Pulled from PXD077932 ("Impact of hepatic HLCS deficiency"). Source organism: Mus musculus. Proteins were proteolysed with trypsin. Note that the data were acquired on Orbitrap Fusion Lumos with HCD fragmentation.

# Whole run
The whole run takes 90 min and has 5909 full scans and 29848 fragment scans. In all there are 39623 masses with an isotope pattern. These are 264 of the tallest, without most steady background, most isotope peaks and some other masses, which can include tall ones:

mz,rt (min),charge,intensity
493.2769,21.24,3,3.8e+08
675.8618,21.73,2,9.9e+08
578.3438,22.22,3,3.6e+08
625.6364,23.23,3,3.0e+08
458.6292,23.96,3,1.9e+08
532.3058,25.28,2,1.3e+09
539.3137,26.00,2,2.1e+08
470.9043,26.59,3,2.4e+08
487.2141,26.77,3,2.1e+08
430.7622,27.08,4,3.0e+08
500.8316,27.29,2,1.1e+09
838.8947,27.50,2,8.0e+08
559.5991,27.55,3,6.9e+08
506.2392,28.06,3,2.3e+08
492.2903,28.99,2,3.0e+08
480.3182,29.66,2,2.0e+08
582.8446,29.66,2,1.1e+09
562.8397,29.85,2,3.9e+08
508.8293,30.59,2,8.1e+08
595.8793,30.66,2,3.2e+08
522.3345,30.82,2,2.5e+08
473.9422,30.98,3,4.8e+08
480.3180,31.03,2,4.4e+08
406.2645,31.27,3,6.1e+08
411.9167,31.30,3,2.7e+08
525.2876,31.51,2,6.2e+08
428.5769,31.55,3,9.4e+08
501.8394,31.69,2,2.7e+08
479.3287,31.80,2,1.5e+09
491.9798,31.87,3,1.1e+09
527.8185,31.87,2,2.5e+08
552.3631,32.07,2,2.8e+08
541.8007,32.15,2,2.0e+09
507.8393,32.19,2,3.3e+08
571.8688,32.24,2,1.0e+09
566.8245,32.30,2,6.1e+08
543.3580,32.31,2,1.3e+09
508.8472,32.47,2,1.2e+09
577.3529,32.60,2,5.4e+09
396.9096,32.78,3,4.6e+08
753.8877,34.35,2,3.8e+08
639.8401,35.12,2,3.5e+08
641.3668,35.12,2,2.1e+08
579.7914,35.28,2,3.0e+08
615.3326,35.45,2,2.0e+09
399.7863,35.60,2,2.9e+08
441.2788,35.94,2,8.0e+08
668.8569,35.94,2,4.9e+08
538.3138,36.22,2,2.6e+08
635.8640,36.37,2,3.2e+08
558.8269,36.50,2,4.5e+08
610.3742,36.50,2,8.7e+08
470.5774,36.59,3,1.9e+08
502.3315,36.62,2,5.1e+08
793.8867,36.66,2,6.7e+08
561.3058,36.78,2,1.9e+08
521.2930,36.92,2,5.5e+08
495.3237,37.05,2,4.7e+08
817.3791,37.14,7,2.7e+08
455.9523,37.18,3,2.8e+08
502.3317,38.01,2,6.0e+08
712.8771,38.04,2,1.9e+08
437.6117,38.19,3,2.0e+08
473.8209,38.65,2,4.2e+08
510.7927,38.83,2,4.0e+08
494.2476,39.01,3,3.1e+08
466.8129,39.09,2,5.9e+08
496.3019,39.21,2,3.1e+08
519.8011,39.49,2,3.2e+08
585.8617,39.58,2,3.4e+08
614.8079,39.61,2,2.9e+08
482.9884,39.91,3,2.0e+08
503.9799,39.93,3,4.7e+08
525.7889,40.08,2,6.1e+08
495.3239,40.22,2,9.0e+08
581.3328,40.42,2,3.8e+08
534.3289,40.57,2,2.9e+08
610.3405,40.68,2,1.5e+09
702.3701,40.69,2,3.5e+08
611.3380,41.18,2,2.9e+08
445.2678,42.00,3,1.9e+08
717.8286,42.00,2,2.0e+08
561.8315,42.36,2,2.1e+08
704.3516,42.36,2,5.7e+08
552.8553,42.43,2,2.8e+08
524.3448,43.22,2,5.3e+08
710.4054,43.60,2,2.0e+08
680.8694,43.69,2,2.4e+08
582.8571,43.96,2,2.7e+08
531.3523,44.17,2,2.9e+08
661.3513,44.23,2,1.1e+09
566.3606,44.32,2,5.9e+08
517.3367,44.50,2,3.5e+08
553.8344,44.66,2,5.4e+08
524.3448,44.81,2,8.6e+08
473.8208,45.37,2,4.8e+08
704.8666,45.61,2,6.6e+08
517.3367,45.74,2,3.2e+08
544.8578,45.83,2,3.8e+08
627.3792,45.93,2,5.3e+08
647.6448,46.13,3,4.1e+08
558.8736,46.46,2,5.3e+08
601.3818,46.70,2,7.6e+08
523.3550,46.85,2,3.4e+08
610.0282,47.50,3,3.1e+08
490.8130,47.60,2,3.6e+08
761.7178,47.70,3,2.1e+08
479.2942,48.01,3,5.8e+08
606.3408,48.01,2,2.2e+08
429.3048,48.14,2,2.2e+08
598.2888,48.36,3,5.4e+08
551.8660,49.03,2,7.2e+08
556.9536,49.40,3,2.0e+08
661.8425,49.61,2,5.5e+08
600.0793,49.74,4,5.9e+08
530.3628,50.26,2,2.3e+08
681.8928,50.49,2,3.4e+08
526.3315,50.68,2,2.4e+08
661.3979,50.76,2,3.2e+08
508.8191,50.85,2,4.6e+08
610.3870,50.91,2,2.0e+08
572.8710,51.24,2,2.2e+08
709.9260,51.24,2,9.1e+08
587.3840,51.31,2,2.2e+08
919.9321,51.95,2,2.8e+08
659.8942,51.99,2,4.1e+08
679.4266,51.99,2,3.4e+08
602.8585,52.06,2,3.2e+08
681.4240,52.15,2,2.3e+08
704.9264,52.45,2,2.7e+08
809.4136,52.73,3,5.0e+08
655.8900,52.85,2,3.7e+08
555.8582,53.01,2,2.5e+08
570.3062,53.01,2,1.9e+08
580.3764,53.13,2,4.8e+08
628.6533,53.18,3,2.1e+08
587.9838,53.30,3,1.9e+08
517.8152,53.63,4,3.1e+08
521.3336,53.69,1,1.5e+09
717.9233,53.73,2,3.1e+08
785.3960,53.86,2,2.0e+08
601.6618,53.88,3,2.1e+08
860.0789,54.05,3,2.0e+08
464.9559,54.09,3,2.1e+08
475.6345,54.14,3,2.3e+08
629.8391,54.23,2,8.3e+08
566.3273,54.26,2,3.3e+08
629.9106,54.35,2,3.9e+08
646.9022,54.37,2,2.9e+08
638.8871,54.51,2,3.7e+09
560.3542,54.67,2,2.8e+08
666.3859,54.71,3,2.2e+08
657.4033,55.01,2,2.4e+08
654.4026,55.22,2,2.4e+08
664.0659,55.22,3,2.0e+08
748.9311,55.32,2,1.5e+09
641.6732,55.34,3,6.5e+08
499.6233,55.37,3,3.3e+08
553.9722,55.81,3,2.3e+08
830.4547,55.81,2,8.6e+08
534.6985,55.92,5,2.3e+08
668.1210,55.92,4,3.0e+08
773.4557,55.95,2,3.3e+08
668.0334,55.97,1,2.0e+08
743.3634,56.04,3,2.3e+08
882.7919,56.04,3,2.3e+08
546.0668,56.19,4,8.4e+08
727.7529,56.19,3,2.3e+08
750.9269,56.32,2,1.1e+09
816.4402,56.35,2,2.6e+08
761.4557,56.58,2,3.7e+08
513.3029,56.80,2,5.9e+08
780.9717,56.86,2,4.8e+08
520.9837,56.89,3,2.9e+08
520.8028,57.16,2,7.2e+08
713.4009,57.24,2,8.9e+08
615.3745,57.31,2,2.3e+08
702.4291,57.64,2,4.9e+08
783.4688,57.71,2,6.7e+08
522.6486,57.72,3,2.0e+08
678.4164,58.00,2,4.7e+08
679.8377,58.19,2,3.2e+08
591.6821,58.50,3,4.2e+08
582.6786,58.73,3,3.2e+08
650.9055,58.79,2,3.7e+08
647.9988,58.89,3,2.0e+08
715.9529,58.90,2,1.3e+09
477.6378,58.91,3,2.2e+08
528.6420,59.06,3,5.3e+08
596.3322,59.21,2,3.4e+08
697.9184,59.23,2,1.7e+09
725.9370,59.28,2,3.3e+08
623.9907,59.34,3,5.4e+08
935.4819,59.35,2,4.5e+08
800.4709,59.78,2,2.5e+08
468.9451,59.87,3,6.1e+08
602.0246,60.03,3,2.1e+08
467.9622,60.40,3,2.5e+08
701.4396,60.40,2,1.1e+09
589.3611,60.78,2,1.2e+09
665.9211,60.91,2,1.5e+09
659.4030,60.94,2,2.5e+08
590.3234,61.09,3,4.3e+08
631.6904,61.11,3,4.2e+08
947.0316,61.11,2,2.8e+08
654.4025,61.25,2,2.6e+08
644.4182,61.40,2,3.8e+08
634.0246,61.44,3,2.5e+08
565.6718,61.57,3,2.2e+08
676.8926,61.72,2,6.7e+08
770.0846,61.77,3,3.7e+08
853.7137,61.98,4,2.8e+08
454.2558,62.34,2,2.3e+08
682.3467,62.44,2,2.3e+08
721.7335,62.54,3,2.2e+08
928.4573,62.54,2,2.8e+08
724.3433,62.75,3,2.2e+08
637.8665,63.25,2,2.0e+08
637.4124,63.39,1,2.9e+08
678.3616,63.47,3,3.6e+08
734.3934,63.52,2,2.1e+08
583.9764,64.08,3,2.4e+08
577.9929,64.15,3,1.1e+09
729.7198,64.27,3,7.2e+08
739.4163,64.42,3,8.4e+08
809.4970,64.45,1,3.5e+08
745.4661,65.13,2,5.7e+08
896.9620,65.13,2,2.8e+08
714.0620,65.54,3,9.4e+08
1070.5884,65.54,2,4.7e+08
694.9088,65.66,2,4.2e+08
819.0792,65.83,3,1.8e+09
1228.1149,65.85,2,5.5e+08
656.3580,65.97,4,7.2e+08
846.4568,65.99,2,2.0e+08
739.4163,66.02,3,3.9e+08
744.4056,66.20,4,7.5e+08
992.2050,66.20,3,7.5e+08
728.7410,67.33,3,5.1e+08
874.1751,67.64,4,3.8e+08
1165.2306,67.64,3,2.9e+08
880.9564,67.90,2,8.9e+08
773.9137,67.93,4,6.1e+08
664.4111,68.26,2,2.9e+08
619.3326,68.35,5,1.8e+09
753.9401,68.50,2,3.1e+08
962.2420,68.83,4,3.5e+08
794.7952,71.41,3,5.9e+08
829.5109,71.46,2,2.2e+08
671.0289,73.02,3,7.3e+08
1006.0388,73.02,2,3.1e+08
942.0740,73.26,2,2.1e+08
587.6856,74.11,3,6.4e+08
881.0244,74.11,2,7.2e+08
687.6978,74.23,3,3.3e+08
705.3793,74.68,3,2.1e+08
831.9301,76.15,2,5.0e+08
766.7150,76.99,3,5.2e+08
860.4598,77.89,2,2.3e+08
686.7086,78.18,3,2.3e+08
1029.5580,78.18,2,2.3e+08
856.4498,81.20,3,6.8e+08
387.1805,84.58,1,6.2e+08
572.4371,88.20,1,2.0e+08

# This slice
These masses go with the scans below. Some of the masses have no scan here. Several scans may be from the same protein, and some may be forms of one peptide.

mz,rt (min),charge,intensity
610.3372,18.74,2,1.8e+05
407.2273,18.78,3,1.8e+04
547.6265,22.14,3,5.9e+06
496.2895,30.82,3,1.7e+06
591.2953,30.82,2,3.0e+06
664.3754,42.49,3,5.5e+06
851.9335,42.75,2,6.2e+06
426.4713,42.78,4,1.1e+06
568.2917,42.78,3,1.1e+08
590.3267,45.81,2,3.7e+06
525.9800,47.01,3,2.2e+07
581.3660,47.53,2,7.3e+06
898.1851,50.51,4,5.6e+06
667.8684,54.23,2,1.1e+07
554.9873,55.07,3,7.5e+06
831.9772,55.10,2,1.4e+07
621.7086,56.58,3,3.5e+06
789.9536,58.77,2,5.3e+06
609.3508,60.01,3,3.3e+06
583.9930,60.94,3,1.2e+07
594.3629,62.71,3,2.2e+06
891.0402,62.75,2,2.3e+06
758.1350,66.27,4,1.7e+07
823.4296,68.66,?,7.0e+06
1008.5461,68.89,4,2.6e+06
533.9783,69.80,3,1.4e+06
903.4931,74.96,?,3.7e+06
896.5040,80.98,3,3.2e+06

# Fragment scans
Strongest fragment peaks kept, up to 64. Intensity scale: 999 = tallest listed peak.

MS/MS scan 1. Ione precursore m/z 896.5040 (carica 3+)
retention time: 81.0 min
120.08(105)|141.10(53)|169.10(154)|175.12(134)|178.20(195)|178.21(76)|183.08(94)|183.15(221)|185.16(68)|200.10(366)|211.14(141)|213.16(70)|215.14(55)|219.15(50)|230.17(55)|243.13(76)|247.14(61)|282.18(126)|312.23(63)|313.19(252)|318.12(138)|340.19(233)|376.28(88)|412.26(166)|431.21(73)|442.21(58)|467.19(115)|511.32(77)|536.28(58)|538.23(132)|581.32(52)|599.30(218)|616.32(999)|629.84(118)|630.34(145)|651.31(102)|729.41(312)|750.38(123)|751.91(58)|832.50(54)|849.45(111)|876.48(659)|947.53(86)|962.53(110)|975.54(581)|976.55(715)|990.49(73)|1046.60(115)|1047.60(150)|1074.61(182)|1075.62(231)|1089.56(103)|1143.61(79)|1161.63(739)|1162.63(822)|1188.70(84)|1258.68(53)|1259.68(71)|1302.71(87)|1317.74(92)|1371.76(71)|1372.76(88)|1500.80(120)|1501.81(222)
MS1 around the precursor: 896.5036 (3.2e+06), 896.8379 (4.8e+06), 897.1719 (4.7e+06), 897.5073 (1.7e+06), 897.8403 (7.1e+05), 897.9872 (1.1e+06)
Peak identities:
  616.32 y5
  1162.63 b11 13C
  1161.63 b11
  976.55 y8 13C
  876.48 y7
  975.54 y8
  200.10 b2
  729.41 y6
  313.19 b3
  340.19 int. PIE
  1075.62 y9 13C
  183.15 int. PI-CO
  599.30 y5-NH3
  1074.61 y9
  412.26 b4
  169.10 int. PA
  1047.60 b10 13C
  630.34 b12++ 13C
  211.14 int. PI
  318.12 y2-NH3
  175.12 y1
  282.18 int. LPA
  1500.80 b14
  629.84 b12++
  1046.60 b10
  467.19 int. HDVD
  120.08 imm F
  183.08 b2-NH3
  1372.76 b13 13C
  947.53 b9
  1143.61 b11-H2O
  511.32 b5
  243.13 int. IE
  431.21 y3-NH3
  1371.76 b13
  1259.68 b12 13C
  213.16 int. LV
  185.16 int. LV-CO
  312.23 int. LVV
  247.14 int. VF
  442.21 int. PALC[Carbamidomethyl]
  215.14 int. IE-CO
  832.50 b8
  141.10 int. PA-CO
  1258.68 b12
  581.32 b11++
  219.15 int. VF-CO
Assignment: AQLVVIAHDVDPIELVVFLPALC[Carbamidomethyl]R (0.99)
Source protein: Large ribosomal subunit protein eL8 (Rpl7a, P12970)

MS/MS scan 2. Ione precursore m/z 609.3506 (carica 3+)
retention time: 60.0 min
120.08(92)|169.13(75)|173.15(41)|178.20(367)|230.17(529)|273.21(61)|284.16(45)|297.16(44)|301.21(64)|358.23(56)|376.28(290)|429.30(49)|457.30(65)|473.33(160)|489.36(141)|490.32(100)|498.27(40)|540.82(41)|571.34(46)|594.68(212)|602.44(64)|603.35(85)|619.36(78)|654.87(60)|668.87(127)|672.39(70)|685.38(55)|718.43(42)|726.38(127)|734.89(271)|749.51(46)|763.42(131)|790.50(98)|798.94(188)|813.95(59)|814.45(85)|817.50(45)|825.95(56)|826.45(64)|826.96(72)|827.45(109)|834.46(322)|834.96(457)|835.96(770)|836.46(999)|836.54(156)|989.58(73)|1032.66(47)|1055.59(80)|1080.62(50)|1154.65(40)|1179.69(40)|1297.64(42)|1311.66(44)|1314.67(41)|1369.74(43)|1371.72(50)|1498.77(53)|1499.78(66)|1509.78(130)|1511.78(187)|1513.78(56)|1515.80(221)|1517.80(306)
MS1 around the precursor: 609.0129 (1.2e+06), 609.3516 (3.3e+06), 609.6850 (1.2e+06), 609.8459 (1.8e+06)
Peak identities: -
Assignment: unassigned

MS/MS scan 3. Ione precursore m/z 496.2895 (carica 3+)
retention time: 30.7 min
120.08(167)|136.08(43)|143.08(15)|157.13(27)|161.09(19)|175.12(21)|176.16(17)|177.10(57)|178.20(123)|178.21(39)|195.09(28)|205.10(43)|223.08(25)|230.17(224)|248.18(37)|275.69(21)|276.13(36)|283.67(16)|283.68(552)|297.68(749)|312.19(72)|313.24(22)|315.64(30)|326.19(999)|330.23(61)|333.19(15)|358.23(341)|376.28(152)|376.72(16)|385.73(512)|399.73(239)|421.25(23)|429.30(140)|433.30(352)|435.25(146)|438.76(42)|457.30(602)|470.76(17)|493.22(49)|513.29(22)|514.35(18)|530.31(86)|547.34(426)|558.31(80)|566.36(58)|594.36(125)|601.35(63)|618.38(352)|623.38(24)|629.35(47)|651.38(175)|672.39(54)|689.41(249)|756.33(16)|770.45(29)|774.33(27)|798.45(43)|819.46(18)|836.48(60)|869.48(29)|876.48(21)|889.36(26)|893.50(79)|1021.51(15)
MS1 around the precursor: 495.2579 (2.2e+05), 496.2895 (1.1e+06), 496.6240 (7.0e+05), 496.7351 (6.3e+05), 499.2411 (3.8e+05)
Peak identities:
  326.19 b4++
  297.68 b3++
  457.30 b2
  547.34 y3
  433.30 y2
  618.38 y4
  358.23 b1
  689.41 y5
  399.73 b5++
  230.17 intact tag
  651.38 b4
  120.08 imm F
  376.28 y1
  435.25 b6++
  429.30 a2
  594.36 b3
  530.31 y3-NH3
  893.50 y7
  601.35 y4-NH3
  330.23 a1
  836.48 y6
  566.36 a3
  177.10 int. GF-CO
  672.39 y5-NH3
  205.10 int. GF
  798.45 b5
  276.13 int. GFA
  770.45 a5
  869.48 b6
  195.09 int. HG
  623.38 a4
  876.48 y7-NH3
  819.46 y6-NH3
  470.76 b7++
  143.08 int. AA
Assignment: [TMT6plex]-QVHGFAANGK[TMT6plex] (0.99)
Source protein: Iodotyrosine deiodinase 1 (Iyd, Q9DCX8)

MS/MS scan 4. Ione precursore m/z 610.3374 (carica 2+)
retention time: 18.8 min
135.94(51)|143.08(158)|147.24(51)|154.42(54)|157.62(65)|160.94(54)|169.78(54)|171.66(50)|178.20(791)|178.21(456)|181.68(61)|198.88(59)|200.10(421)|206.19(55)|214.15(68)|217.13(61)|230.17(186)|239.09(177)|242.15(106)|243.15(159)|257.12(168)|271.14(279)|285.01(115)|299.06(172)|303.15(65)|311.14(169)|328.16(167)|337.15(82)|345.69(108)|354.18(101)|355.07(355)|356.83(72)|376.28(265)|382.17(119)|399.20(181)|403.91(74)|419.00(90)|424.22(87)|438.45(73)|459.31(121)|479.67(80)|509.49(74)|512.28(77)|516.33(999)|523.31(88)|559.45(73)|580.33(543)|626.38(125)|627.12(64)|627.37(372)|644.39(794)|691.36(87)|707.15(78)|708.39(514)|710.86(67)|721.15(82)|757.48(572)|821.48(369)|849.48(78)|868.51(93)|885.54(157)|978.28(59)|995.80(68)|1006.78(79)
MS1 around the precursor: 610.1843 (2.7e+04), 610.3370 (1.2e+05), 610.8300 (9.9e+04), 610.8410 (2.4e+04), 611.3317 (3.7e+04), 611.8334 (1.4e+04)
Peak identities:
  516.33 y3-CH4SO
  644.39 y4-CH4SO
  757.48 y5-CH4SO
  580.33 y3
  708.39 y4
  200.10 b3
  821.48 y5
  271.14 b4
  376.28 y1
  230.17 intact tag
  399.20 b5
  257.12 int. GAQ
  328.16 int. AGAQ
  243.15 a4
  143.08 b2
  885.54 y6-CH4SO
  459.31 y2-CH4SO
  382.17 b5-NH3
  523.31 y2
  691.36 y4-NH3
  512.28 b6
Assignment: AAGAQIQGM[Oxidation]K[TMT6plex] (0.99)
Source protein: NAD(P) transhydrogenase, mitochondrial (Nnt, Q61941)

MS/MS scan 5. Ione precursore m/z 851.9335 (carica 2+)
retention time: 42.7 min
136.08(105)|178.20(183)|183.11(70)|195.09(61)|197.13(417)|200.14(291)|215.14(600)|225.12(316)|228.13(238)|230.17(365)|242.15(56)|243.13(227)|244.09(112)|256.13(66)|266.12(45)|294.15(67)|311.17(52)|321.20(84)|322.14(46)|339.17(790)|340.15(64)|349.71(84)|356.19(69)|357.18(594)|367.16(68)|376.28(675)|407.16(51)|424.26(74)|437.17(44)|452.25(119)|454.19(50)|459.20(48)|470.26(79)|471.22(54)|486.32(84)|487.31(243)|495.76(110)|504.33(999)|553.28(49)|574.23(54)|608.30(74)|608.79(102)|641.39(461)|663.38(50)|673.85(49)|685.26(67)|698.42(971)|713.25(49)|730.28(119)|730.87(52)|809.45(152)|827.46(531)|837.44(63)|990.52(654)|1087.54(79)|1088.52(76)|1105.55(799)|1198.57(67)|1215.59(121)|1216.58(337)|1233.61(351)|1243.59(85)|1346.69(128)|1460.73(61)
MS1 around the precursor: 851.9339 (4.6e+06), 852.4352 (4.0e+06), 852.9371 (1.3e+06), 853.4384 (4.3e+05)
Peak identities:
  504.33 y2
  698.42 y4
  1105.55 y7
  339.17 b3-H2O
  376.28 y1
  990.52 y6
  215.14 a2
  357.18 b3
  827.46 y5
  641.39 y3
  230.17 intact tag
  1233.61 y8
  1216.58 y8-NH3
  225.12 b2-H2O
  200.14 int. IN-CO
  487.31 y2-NH3
  228.13 int. IN
  243.13 b2
  809.45 y5-H2O
  1346.69 y9
  1215.59 y8-H2O
  452.25 b4-H2O
  244.09 int. QD
  495.76 y6++
  136.08 imm Y
  608.79 y8-NH3++
  486.32 y2-H2O
  470.26 b4
  1087.54 y7-H2O
  1088.52 y7-NH3
  608.30 y8-H2O++
  356.19 int. NLQ
  340.15 b3-NH3
  1460.73 y10
  195.09 int. GH
  242.15 int. LQ
  471.22 int. NLQD
  730.87 y10++
  407.16 int. QDY
  553.28 y7++
  673.85 y9++
  266.12 int. HQ
Assignment: EINLQDYEGHQK[TMT6plex] (0.99)
Source protein: Fibrinogen alpha chain (Fga, E9PV24)

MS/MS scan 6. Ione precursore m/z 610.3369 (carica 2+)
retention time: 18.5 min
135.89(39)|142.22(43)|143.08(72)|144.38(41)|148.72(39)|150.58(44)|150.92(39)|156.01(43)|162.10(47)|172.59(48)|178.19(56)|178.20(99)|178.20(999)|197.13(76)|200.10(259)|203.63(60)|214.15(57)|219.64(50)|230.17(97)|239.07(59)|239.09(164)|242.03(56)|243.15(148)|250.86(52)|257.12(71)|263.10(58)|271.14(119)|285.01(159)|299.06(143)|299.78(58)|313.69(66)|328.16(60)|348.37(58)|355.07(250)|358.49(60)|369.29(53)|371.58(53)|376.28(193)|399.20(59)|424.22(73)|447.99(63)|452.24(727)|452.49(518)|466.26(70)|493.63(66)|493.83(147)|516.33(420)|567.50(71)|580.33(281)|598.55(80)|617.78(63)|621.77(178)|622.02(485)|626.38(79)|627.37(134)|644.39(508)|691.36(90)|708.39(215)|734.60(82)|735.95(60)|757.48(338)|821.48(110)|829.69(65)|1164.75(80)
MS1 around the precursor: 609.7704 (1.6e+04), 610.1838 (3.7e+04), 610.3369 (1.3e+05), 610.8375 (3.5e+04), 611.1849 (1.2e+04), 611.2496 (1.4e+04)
Same precursor as scan 4 and at about the same time. The peaks in common include that scan's b2, b3, b4, b5, y1, y3, y4 and y5.
Peak identities:
  644.39 y4-CH4SO
  516.33 y3-CH4SO
  757.48 y5-CH4SO
  580.33 y3
  200.10 b3
  708.39 y4
  376.28 y1
  243.15 a4
  271.14 b4
  821.48 y5
  230.17 intact tag
  691.36 y4-NH3
  143.08 b2
  399.20 b5
Assignment: AAGAQIQGM[Oxidation]K[TMT6plex] (0.99)
Source protein: NAD(P) transhydrogenase, mitochondrial (Nnt, Q61941)

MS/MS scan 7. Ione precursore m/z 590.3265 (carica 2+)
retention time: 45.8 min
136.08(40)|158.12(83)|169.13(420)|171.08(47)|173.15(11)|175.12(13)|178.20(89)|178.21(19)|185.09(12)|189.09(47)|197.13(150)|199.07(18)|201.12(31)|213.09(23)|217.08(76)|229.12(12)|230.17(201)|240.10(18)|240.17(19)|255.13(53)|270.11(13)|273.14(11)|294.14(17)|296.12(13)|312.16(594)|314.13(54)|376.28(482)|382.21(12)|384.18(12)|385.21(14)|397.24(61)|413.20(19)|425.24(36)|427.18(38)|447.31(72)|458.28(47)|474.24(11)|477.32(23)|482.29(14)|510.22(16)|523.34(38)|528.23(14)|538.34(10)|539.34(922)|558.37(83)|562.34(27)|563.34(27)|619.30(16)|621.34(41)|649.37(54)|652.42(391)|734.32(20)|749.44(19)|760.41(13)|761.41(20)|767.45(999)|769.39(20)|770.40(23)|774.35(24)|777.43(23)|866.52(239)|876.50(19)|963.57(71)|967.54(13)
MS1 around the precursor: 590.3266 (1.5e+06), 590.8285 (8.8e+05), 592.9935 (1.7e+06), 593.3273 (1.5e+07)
Peak identities:
  767.45 y4
  539.34 y2
  312.16 int. DPV
  376.28 y1
  169.13 int. PV-CO
  652.42 y3
  866.52 y5
  230.17 intact tag
  197.13 int. PV
  217.08 b2
  963.57 y6
  314.13 b3
  189.09 a2
  136.08 imm Y
  427.18 int. DPVD
  425.24 int. PVDI
  201.12 int. DI-CO
  213.09 int. DP
  749.44 y4-H2O
  413.20 b4
  199.07 b2-H2O
  510.22 b5-H2O
  385.21 a4
  528.23 b5
  482.29 y6++
  296.12 b3-H2O
  185.09 int. DP-CO
  229.12 int. DI
Assignment: TDPVDIYK[TMT6plex] (0.99)
Source protein: Ras GTPase-activating-like protein IQGAP1 (Iqgap1, Q9JKF1)

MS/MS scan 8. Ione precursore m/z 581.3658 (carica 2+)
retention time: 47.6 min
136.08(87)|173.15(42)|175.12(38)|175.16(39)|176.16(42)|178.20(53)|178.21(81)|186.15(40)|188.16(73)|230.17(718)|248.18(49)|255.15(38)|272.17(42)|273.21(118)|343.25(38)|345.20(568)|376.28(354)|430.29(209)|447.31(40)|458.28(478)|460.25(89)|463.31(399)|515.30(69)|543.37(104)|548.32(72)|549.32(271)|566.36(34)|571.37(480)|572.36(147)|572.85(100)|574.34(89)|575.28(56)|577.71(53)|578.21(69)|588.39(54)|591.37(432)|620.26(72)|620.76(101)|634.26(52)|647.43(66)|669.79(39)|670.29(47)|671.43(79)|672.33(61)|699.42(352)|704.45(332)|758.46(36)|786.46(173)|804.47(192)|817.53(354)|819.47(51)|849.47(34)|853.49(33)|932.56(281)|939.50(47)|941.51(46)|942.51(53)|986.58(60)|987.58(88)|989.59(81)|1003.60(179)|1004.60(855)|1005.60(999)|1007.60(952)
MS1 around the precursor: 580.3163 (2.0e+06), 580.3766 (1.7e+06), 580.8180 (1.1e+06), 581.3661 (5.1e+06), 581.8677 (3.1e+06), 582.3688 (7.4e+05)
Peak identities:
  230.17 intact tag
  345.20 b1
  458.28 b2
  817.53 y6
  376.28 y1
  704.45 y5
  430.29 a2
  786.46 b6
  572.36 prec-H2O++
  543.37 y3-NH3
  572.85 prec-NH3++
  515.30 b3
  647.43 y4
  447.31 y2
  758.46 a6
Assignment: [TMT6plex]-N[Deamidated]LGSIAK[TMT6plex] (0.98)
Source protein: Ras GTPase-activating-like protein IQGAP1 (Iqgap1, Q9JKF1)

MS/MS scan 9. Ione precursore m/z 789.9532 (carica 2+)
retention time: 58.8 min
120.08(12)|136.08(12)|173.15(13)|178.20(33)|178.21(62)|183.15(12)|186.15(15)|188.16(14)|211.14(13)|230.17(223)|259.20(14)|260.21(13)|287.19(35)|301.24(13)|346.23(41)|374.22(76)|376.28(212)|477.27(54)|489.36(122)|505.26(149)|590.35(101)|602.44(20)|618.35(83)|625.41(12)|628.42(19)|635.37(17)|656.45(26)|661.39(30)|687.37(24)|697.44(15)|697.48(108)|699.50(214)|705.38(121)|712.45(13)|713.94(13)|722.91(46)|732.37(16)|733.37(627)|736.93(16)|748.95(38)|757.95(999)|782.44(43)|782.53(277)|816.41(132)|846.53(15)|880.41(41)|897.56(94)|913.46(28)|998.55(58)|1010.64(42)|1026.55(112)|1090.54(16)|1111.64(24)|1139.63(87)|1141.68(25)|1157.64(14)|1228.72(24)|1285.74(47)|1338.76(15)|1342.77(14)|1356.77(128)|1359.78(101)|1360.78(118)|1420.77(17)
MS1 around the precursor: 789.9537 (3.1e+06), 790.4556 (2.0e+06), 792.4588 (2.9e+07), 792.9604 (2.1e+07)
Peak identities:
  757.95 prec-CH4SO++
  733.37 b5
  782.53 y5-CH4SO
  230.17 intact tag
  699.50 y4
  376.28 y1
  505.26 b3
  816.41 b6-CH4SO
  489.36 y2
  705.38 a5
  1026.55 b8-CH4SO
  590.35 a4
  897.56 y6-CH4SO
  1139.63 b9-CH4SO
  618.35 b4
  374.22 b2
  477.27 a3
  1010.64 y7-CH4SO
  346.23 a2
  880.41 b6
  287.19 b1
  913.46 b7-CH4SO
  1141.68 y8-CH4SO
  1228.72 y9-CH4SO
  602.44 y3
  1090.54 b8
  846.53 y5
  259.20 a1
Assignment: [TMT6plex]-GSMIDM[Oxidation]PLLK[TMT6plex] (0.99)
Source protein: Citramalyl-CoA lyase, mitochondrial (Clybl, Q8R4N0)

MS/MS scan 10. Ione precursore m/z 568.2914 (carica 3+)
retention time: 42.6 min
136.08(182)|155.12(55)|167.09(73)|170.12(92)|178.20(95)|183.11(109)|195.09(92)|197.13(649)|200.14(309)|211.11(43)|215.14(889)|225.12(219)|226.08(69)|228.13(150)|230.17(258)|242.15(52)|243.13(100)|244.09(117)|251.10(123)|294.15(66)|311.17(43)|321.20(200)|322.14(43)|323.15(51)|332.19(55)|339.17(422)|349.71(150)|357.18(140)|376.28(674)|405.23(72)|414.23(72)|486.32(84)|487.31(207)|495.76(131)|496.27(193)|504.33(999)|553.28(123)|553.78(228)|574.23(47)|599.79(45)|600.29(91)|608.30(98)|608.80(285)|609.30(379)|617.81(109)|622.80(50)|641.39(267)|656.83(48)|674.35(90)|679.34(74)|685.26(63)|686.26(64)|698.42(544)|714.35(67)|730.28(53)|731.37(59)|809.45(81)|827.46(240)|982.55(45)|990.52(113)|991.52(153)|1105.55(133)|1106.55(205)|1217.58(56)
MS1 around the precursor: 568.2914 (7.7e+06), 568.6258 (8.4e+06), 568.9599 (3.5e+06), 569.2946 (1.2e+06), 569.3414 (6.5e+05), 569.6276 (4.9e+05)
Same neutral mass as scan 5, at another charge and at about the same time. Shared peaks include that scan's y2, y3, y4, y5, y6, y6++, y7 and y7++.
Peak identities:
  504.33 y2
  215.14 a2
  376.28 y1
  698.42 y4
  339.17 b3-H2O
  609.30 y8-NH3++ 13C
  200.14 int. IN-CO
  608.80 y8-NH3++
  641.39 y3
  230.17 intact tag
  827.46 y5
  225.12 b2-H2O
  487.31 y2-NH3
  321.20 y3++
  136.08 imm Y
  349.71 y4++
  228.13 int. IN
  357.18 b3
  1105.55 y7
  495.76 y6++
  553.28 y7++
  244.09 int. QD
  990.52 y6
  243.13 b2
  608.30 y8-H2O++
  195.09 int. GH
  486.32 y2-H2O
  809.45 y5-H2O
  167.09 int. GH-CO
  405.23 y5-H2O++
  414.23 y5++
  242.15 int. LQ
  323.15 int. GHQ
Assignment: EINLQDYEGHQK[TMT6plex] (0.99)
Source protein: Fibrinogen alpha chain (Fga, E9PV24)

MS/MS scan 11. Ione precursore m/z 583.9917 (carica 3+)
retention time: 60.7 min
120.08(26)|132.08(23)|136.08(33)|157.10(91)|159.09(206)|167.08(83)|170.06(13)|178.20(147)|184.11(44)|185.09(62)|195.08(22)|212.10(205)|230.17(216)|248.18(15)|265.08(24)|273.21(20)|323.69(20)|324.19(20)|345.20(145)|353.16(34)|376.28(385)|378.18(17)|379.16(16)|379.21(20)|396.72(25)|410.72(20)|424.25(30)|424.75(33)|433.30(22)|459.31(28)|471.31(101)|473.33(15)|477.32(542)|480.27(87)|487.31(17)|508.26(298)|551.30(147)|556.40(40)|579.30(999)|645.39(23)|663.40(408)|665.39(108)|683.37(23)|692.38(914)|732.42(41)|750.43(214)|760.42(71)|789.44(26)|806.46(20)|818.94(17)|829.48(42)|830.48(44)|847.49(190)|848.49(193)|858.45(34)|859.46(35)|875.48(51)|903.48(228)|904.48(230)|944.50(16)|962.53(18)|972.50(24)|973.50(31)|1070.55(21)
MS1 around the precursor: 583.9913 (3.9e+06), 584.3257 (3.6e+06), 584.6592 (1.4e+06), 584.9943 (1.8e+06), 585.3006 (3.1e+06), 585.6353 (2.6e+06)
Peak identities:
  579.30 b3
  692.38 b4
  477.32 y2
  663.40 y3
  376.28 y1
  508.26 b2
  904.48 b6 13C
  903.48 b6
  230.17 intact tag
  750.43 y4
  159.09 imm W
  212.10 int. PN
  848.49 y5 13C
  847.49 y5
  551.30 a3
  345.20 b1
  157.10 int. PS-CO
  480.27 a2
  167.08 int. PS-H2O
  185.09 int. PS
  875.48 prec++
  184.11 int. PN-CO
  830.48 y5-H2O 13C
  829.48 y5-H2O
  732.42 y4-H2O
  136.08 imm Y
  424.25 y5++
  459.31 y2-H2O
  789.44 b5
  645.39 y3-H2O
  323.69 y3-NH3++
  944.50 y6-NH3
Assignment: [TMT6plex]-DYALPNPSWTK[TMT6plex] (0.99)
Source protein: Acyl-coenzyme A thioesterase THEM4 (Them4, Q3UUI3)

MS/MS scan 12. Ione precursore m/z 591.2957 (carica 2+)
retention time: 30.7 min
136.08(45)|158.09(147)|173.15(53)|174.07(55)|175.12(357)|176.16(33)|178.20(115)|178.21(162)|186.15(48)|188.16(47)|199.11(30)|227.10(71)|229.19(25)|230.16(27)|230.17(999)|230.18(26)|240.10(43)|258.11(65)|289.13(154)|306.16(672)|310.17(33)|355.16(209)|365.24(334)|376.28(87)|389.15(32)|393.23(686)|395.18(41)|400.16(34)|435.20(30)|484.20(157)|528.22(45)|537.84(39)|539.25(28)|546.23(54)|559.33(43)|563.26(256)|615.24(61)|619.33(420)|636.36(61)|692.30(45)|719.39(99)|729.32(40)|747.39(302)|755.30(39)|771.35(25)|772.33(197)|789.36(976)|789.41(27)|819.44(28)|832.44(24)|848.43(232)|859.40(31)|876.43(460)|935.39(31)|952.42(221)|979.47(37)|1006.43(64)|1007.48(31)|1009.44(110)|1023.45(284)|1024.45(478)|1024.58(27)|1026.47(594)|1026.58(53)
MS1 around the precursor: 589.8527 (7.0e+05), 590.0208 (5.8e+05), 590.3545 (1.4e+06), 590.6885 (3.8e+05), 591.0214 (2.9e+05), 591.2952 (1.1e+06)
Peak identities:
  230.17 intact tag
  789.36 y6
  393.23 b1
  306.16 y2
  876.43 b5
  619.33 b3
  175.12 y1
  365.24 a1
  747.39 b4
  563.26 y4
  848.43 a5
  355.16 int. PEQ
  772.33 y6-NH3
  484.20 int. PEQE
  289.13 y2-NH3
  158.09 y1-NH3
  719.39 a4
  227.10 int. PE
  258.11 int. EQ
  615.24 int. PEQEM
  546.23 y4-NH3
  136.08 imm Y
  692.30 y5
  240.10 int. EQ-H2O
  395.18 y6++
  979.47 a6
  389.15 int. QEM
  859.40 b5-NH3
  1007.48 b6
  199.11 int. PE-CO
  435.20 y3
  771.35 y6-H2O
Assignment: [TMT6plex]-YPEQEMR (0.99)
Source protein: Iodotyrosine deiodinase 1 (Iyd, Q9DCX8)

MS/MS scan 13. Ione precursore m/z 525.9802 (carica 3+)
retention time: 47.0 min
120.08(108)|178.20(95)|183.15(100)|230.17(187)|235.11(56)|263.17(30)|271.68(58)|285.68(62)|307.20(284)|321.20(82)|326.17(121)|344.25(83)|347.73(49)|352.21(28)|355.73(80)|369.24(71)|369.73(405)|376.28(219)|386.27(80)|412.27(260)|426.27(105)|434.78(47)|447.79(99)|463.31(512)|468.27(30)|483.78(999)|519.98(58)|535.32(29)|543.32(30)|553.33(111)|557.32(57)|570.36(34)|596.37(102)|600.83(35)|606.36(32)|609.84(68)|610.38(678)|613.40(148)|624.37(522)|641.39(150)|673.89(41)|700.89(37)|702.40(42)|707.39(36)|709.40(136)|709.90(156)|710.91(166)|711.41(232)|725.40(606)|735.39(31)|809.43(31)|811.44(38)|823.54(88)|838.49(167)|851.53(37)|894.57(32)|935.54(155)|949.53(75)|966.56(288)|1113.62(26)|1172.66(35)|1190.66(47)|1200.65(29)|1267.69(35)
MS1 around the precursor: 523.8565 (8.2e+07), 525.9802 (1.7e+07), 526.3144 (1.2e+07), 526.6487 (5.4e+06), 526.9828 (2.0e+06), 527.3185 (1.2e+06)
Peak identities:
  483.78 b7++
  610.38 y3
  725.40 y4
  624.37 b4-NH3
  463.31 y2
  369.73 b5++
  966.56 b7
  376.28 y1
  230.17 intact tag
  838.49 y5
  935.54 y6
  641.39 b4
  613.40 a4
  326.17 int. PID
  553.33 b3-NH3
  120.08 imm F
  426.27 b6++
  823.54 a6
  321.20 b4++
  386.27 b1
  949.53 b7-NH3
  285.68 b3++
  519.98 prec-H2O+++
  557.32 b8++
  235.11 int. FS
  1190.66 y9
  851.53 b6
  707.39 y4-H2O
  1172.66 y9-H2O
  600.83 b9++
  570.36 b3
  468.27 y6++
  1200.65 b9
  1113.62 b8
Assignment: [TMT6plex]-RPSAPIDFSK[TMT6plex] (0.99)
Source protein: LRP chaperone MESD (Mesd, Q9ERE7)

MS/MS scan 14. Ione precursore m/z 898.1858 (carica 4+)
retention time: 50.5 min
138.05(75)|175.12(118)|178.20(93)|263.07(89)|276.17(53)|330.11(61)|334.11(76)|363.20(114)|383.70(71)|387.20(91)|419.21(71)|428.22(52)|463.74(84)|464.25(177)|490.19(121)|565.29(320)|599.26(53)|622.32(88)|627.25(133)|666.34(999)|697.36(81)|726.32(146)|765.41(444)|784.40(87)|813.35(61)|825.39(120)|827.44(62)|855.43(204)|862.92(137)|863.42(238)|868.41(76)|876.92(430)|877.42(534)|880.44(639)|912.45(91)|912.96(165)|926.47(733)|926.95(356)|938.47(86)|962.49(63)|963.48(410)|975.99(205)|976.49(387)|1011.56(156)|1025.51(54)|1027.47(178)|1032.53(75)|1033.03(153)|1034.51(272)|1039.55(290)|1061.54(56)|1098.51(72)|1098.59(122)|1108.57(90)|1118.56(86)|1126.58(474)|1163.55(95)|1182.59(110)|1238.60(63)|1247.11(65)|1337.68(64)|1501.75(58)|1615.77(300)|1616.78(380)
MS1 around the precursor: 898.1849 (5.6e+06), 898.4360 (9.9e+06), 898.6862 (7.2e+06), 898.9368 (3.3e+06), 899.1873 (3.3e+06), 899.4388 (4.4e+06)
Peak identities: -
Assignment: not identified

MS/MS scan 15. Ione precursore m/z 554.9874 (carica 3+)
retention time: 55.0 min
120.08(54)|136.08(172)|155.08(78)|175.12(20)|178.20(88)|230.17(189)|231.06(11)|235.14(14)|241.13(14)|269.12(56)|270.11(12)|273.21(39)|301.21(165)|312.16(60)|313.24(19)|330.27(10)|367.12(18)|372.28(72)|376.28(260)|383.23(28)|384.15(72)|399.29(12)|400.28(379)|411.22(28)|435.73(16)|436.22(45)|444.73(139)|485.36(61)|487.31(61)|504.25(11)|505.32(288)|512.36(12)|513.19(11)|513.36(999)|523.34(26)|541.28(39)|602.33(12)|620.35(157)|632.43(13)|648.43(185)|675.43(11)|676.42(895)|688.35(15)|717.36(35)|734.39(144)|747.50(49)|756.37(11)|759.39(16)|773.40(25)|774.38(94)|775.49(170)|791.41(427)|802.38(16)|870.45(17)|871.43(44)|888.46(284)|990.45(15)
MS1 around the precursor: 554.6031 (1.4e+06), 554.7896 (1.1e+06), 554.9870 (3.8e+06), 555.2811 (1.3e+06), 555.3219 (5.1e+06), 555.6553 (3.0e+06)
Peak identities:
  513.36 b3
  676.42 b4
  791.41 y5
  400.28 b2
  505.32 y2
  888.46 y6
  376.28 y1
  230.17 intact tag
  648.43 a4
  136.08 imm Y
  775.49 b5
  301.21 b1
  620.35 y3
  734.39 y4
  444.73 y6++
  774.38 y5-NH3
  155.08 int. PG
  372.28 a2
  384.15 int. PGND
  487.31 y2-H2O
  485.36 a3
  269.12 int. PGN
  747.50 a5
  436.22 y6-NH3++
  871.43 y6-NH3
  273.21 a1
  717.36 y4-NH3
  773.40 y5-H2O
  870.45 y6-H2O
  435.73 y6-H2O++
  602.33 y3-H2O
  513.19 int. PGNDE
Assignment: [TMT6plex]-AVLYVPGNDEK[TMT6plex] (0.99)
Source protein: Citramalyl-CoA lyase, mitochondrial (Clybl, Q8R4N0)

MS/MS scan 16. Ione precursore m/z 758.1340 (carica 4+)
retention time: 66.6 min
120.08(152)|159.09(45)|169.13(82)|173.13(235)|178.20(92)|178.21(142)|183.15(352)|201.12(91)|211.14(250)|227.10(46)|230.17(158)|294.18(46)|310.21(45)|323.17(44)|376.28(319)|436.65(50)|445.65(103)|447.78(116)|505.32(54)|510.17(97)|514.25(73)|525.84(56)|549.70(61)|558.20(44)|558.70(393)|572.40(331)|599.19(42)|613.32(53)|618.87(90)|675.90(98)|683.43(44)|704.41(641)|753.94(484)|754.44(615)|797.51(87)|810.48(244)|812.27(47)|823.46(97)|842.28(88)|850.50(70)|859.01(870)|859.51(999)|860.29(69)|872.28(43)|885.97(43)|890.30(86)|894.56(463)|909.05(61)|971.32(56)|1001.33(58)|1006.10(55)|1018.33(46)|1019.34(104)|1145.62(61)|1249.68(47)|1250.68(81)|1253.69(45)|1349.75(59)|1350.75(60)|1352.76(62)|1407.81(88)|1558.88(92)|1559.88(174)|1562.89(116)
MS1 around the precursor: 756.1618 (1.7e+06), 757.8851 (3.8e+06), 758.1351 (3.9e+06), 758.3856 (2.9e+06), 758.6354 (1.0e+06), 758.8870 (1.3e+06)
Peak identities: -
Assignment: unknown

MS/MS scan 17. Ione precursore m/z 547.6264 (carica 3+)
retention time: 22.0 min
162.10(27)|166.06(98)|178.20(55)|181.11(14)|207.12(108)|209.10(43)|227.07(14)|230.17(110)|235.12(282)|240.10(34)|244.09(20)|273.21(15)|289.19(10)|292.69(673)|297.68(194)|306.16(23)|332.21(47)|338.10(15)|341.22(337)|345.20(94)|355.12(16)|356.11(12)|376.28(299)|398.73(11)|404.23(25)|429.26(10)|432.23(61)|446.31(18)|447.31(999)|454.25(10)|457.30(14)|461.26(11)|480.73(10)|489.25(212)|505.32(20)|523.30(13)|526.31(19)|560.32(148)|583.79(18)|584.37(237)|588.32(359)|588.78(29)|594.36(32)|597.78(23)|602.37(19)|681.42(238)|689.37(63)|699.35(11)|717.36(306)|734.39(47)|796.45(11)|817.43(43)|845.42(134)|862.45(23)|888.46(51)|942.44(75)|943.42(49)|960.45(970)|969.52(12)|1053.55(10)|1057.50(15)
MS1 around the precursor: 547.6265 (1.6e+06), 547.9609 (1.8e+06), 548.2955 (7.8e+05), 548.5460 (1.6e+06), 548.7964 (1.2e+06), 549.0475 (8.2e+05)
Peak identities:
  447.31 y2
  960.45 b7
  292.69 y3++
  588.32 b4
  341.22 y4++
  717.36 b5
  376.28 y1
  235.12 int. PH
  681.42 y4
  584.37 y3
  489.25 b3
  560.32 a4
  845.42 b6
  230.17 intact tag
  207.12 int. PH-CO
  345.20 b1
  942.44 b7-H2O
  689.37 a5
  432.23 b2
  943.42 b7-NH3
  209.10 int. HA
  817.43 a6
  588.78 b9-H2O++
  404.23 a2
  306.16 int. PHA
  597.78 b9++
  244.09 int. QD
  1057.50 b8
  181.11 int. HA-CO
  699.35 b5-H2O
  796.45 y5
  398.73 y5++
  461.26 a3
  1053.55 y7
  454.25 y6-NH3++
Assignment: [TMT6plex]-DSGVEQDPHAK[TMT6plex] (0.99)
Source protein: Thioredoxin domain-containing protein 5 (Txndc5, Q91W90)

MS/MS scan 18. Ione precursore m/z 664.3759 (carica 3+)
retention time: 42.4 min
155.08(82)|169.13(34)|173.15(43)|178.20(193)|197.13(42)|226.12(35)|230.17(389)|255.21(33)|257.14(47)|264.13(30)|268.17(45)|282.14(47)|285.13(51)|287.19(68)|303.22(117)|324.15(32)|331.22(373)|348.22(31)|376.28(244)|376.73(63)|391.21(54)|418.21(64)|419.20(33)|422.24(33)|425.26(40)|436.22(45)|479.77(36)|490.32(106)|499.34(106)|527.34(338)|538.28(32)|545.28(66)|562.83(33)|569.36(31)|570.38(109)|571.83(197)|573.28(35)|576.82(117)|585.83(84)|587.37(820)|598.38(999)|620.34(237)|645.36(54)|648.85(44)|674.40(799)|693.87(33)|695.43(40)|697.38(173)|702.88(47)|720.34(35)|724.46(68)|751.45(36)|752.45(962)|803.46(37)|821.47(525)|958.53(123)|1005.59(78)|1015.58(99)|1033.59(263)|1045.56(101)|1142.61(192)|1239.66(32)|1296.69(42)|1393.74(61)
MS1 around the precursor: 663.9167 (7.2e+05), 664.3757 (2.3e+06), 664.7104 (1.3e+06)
Peak identities:
  598.38 b4
  752.45 b6
  587.37 y3
  674.40 y4
  821.47 y5
  230.17 intact tag
  331.22 b1
  527.34 b3
  1033.59 b9
  376.28 y1
  620.34 y9++
  1142.61 y8
  697.38 y11++
  958.53 y6
  303.22 a1
  576.82 b10-H2O++
  570.38 a4
  499.34 a3
  490.32 y2
  1045.56 y7
  1015.58 b9-H2O
  585.83 b10++
  155.08 int. PG
  1005.59 a9
  724.46 a6
  1393.74 y11
  285.13 int. HF
  257.14 int. HF-CO
  282.14 int. PPS
  702.88 b12++
  436.22 int. PGPPS
  268.17 int. PVA
  648.85 y10++
  1296.69 y10
  197.13 int. PV
  695.43 b5
  803.46 y5-H2O
  479.77 y6++
  573.28 int. PGPPSH
  226.12 int. APG
  169.13 int. PV-CO
  419.20 int. PPSH
  422.24 int. PVAPG
  693.87 b12-H2O++
  569.36 y3-H2O
  264.13 int. PPS-H2O
Assignment: [TMT6plex]-TPVAPGPPSHFSPNK[TMT6plex] (0.99)
Source protein: E3 ubiquitin/ISG15 ligase TRIM25 (Trim25, Q61510)

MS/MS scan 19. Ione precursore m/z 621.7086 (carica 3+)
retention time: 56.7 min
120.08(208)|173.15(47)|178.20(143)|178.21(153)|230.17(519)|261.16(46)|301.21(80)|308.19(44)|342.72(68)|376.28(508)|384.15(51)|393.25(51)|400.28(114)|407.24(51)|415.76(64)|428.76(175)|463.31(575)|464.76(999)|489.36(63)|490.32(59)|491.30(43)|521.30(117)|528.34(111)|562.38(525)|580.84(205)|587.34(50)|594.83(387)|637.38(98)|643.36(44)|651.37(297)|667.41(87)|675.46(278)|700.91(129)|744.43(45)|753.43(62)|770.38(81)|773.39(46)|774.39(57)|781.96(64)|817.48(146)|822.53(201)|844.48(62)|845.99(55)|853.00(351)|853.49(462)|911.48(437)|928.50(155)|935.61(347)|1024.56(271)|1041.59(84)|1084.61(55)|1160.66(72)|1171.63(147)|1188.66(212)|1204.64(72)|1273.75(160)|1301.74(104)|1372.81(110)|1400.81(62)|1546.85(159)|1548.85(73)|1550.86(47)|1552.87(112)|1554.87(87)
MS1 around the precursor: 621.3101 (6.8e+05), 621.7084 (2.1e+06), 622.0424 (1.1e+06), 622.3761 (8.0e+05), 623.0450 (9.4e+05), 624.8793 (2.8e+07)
Peak identities:
  464.76 b6++
  463.31 y2
  562.38 y3
  230.17 intact tag
  376.28 y1
  911.48 b6-NH3
  594.83 b8++
  935.61 y6
  651.37 b9++
  675.46 y4
  1024.56 b7-NH3
  1188.66 b8
  120.08 imm F
  822.53 y5
  1273.75 a9
  928.50 b6
  1171.63 b8-NH3
  700.91 b10++
  521.30 b7++
  400.28 b2
  528.34 b3
  1372.81 a10
  1301.74 b9
  667.41 b4-NH3
  1041.59 b7
  301.21 b1
  1160.66 a8
  342.72 b4++
  781.96 y11++
  1400.81 b10
  407.24 b5++
  261.16 int. LF
  744.43 b11++
Assignment: [TMT6plex]-AVQREDLFIVSK[TMT6plex] (0.99)
Source protein: Aldose reductase-related protein 2 (Akr1b8, P45377)

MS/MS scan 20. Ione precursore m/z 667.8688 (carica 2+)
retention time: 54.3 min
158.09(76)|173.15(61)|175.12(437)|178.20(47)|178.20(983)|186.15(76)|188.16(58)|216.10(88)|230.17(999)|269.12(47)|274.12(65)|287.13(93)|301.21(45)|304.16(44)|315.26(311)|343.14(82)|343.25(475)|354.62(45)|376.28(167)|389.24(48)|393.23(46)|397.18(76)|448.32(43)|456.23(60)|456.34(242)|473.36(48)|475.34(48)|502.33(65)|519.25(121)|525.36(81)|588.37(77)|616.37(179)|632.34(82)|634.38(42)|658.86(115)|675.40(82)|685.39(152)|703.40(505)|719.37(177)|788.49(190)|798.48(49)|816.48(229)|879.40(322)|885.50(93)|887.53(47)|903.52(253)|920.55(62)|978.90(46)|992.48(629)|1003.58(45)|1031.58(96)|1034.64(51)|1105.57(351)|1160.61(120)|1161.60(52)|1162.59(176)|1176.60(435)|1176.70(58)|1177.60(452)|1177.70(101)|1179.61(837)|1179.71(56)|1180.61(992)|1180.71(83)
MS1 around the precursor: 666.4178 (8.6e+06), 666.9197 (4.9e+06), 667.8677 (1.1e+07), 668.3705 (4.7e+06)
Peak identities:
  230.17 intact tag
  992.48 y8
  703.40 b4
  343.25 b1
  175.12 y1
  879.40 y7
  315.26 a1
  903.52 b6
  456.34 b2
  816.48 b5
  788.49 a5
  616.37 b3
  719.37 y6
  685.39 b4-H2O
  519.25 y4
  1160.61 b8
  658.86 prec-H2O++
  1031.58 b7
  287.13 y2-NH3
  885.50 b6-H2O
  632.34 y5
  675.40 a4
  588.37 a3
  158.09 y1-NH3
  798.48 b5-H2O
  1003.58 a7
  304.16 y2
Assignment: [TMT6plex]-LLC[Carbamidomethyl]SISQER (0.99)
Source protein: Protein C19orf12 homolog (Q8WUR0)

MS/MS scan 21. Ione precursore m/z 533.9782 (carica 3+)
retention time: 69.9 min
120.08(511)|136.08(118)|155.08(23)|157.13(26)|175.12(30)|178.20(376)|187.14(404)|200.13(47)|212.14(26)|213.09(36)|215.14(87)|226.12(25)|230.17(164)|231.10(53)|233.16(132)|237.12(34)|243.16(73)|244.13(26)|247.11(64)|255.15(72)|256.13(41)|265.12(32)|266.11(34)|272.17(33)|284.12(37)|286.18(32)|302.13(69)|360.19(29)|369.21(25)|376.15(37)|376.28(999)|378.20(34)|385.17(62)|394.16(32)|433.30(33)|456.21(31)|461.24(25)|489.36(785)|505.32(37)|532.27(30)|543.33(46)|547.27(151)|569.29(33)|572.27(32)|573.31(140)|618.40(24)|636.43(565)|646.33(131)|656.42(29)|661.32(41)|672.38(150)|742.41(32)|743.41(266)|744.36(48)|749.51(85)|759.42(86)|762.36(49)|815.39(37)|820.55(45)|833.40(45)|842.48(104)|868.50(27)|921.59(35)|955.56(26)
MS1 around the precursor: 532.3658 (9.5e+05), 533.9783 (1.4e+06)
Peak identities:
  376.28 y1
  489.36 y2
  636.43 y3
  120.08 imm F
  187.14 a2
  230.17 intact tag
  136.08 imm Y
  215.14 b2
  749.51 y4
  302.13 int. TEA
  247.11 int. YT-H2O
  231.10 int. TE
  762.36 b7-H2O
  833.40 b8-H2O
  820.55 y5
  661.32 b6-H2O
  376.15 int. YTE-H2O
  284.12 int. TEA-H2O
  213.09 int. TE-H2O
  921.59 y6
  237.12 int. YT-CO
  378.20 b3
  265.12 int. YT
  286.18 int. TAL
  394.16 int. YTE
  360.19 b3-H2O
  244.13 int. ATA
  226.12 int. ATA-H2O
  461.24 b4-H2O
Assignment: TLYTEATALFIK[TMT6plex] (0.99)
Source protein: Acyl-coenzyme A thioesterase THEM4 (Them4, Q3UUI3)

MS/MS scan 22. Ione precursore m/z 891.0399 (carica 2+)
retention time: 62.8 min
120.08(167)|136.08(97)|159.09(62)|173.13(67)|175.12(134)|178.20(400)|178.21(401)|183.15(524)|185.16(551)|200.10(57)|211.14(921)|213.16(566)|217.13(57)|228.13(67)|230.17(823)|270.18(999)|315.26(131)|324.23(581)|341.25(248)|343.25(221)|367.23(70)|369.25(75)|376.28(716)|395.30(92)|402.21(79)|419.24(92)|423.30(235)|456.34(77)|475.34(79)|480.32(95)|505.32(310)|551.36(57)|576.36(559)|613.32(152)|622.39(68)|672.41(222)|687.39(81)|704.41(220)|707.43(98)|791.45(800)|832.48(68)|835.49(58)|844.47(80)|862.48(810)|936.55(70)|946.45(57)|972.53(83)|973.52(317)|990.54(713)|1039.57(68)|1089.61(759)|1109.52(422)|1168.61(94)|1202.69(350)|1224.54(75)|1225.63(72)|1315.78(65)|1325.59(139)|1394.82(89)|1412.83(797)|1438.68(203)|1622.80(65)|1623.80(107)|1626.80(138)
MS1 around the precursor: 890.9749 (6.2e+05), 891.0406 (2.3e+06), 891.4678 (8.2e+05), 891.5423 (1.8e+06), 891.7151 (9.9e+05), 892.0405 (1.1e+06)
Peak identities:
  270.18 b3
  211.14 int. PI
  230.17 intact tag
  862.48 y6
  791.45 y5
  1412.83 y11
  1089.61 y8
  376.28 y1
  990.54 y7
  324.23 int. PII
  213.16 b2
  576.36 y3
  185.16 a2
  183.15 int. PI-CO
  1202.69 y9
  973.52 y7-NH3
  505.32 y2
  341.25 a4
  423.30 int. VPII
  704.41 y4
  1394.82 y11-H2O
  972.53 y7-H2O
  687.39 y4-NH3
  844.47 y6-H2O
  369.25 b4
  367.23 int. LGVP
  622.39 int. PIIVQA
  228.13 int. VQ
  1315.78 y10
  200.10 int. QA
  551.36 int. PIIVQ
Assignment: VLGVPIIVQASQAEK[TMT6plex] (0.99)
Source protein: RNA-binding protein 39 (Rbm39, Q8VH51)

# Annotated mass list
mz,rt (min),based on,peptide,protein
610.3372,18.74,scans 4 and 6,AAGAQIQGM[Oxidation]K[TMT6plex],Nnt
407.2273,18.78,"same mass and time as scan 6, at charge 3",AAGAQIQGM[Oxidation]K[TMT6plex],Nnt
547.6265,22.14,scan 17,[TMT6plex]-DSGVEQDPHAK[TMT6plex],Txndc5
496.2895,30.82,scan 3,[TMT6plex]-QVHGFAANGK[TMT6plex],Iyd
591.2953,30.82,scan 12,[TMT6plex]-YPEQEMR,Iyd
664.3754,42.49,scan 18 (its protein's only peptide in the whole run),[TMT6plex]-TPVAPGPPSHFSPNK[TMT6plex],Trim25 (rests on one peptide)
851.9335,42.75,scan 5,EINLQDYEGHQK[TMT6plex],Fga
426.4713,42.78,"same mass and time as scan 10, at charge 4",EINLQDYEGHQK[TMT6plex],Fga
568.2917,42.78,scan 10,EINLQDYEGHQK[TMT6plex],Fga
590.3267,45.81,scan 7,TDPVDIYK[TMT6plex],Iqgap1
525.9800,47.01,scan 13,[TMT6plex]-RPSAPIDFSK[TMT6plex],Mesd
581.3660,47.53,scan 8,[TMT6plex]-N[Deamidated]LGSIAK[TMT6plex],Iqgap1
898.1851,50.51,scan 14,no label,-
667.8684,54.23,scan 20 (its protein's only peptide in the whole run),[TMT6plex]-LLC[Carbamidomethyl]SISQER,Protein C19orf12 homolog (Q8WUR0) (rests on one peptide)
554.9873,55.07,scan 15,[TMT6plex]-AVLYVPGNDEK[TMT6plex],Clybl
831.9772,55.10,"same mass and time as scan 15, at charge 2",[TMT6plex]-AVLYVPGNDEK[TMT6plex],Clybl
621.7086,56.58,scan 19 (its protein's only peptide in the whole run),[TMT6plex]-AVQREDLFIVSK[TMT6plex],Akr1b8 (rests on one peptide)
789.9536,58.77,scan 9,[TMT6plex]-GSMIDM[Oxidation]PLLK[TMT6plex],Clybl
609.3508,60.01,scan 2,no label,-
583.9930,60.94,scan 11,[TMT6plex]-DYALPNPSWTK[TMT6plex],Them4
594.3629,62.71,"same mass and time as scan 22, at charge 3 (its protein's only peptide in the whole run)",VLGVPIIVQASQAEK[TMT6plex],Rbm39 (rests on one peptide)
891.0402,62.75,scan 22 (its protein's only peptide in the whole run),VLGVPIIVQASQAEK[TMT6plex],Rbm39 (rests on one peptide)
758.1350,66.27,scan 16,no label,-
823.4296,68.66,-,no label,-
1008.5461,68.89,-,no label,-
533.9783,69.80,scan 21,TLYTEATALFIK[TMT6plex],Them4
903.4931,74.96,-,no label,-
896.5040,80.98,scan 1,AQLVVIAHDVDPIELVVFLPALC[Carbamidomethyl]R,Rpl7a

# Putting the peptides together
- Scans 3 and 12: 2 peptides of Iodotyrosine deiodinase 1 (Iyd, Q9DCX8). These scans cover residues 77-83 and 193-202 of its 285 residues.
- Scans 7 and 8: 2 peptides of Ras GTPase-activating-like protein IQGAP1 (Iqgap1, Q9JKF1). These scans cover residues 1089-1096 and 1224-1230 of its 1657 residues.
- Scans 9 and 15: 2 peptides of Citramalyl-CoA lyase, mitochondrial (Clybl, Q8R4N0). These scans cover residues 45-55 and 314-323 of its 338 residues.
- Scans 11 and 21: 2 peptides of Acyl-coenzyme A thioesterase THEM4 (Them4, Q3UUI3). These scans cover residues 36-46 and 211-222 of its 230 residues.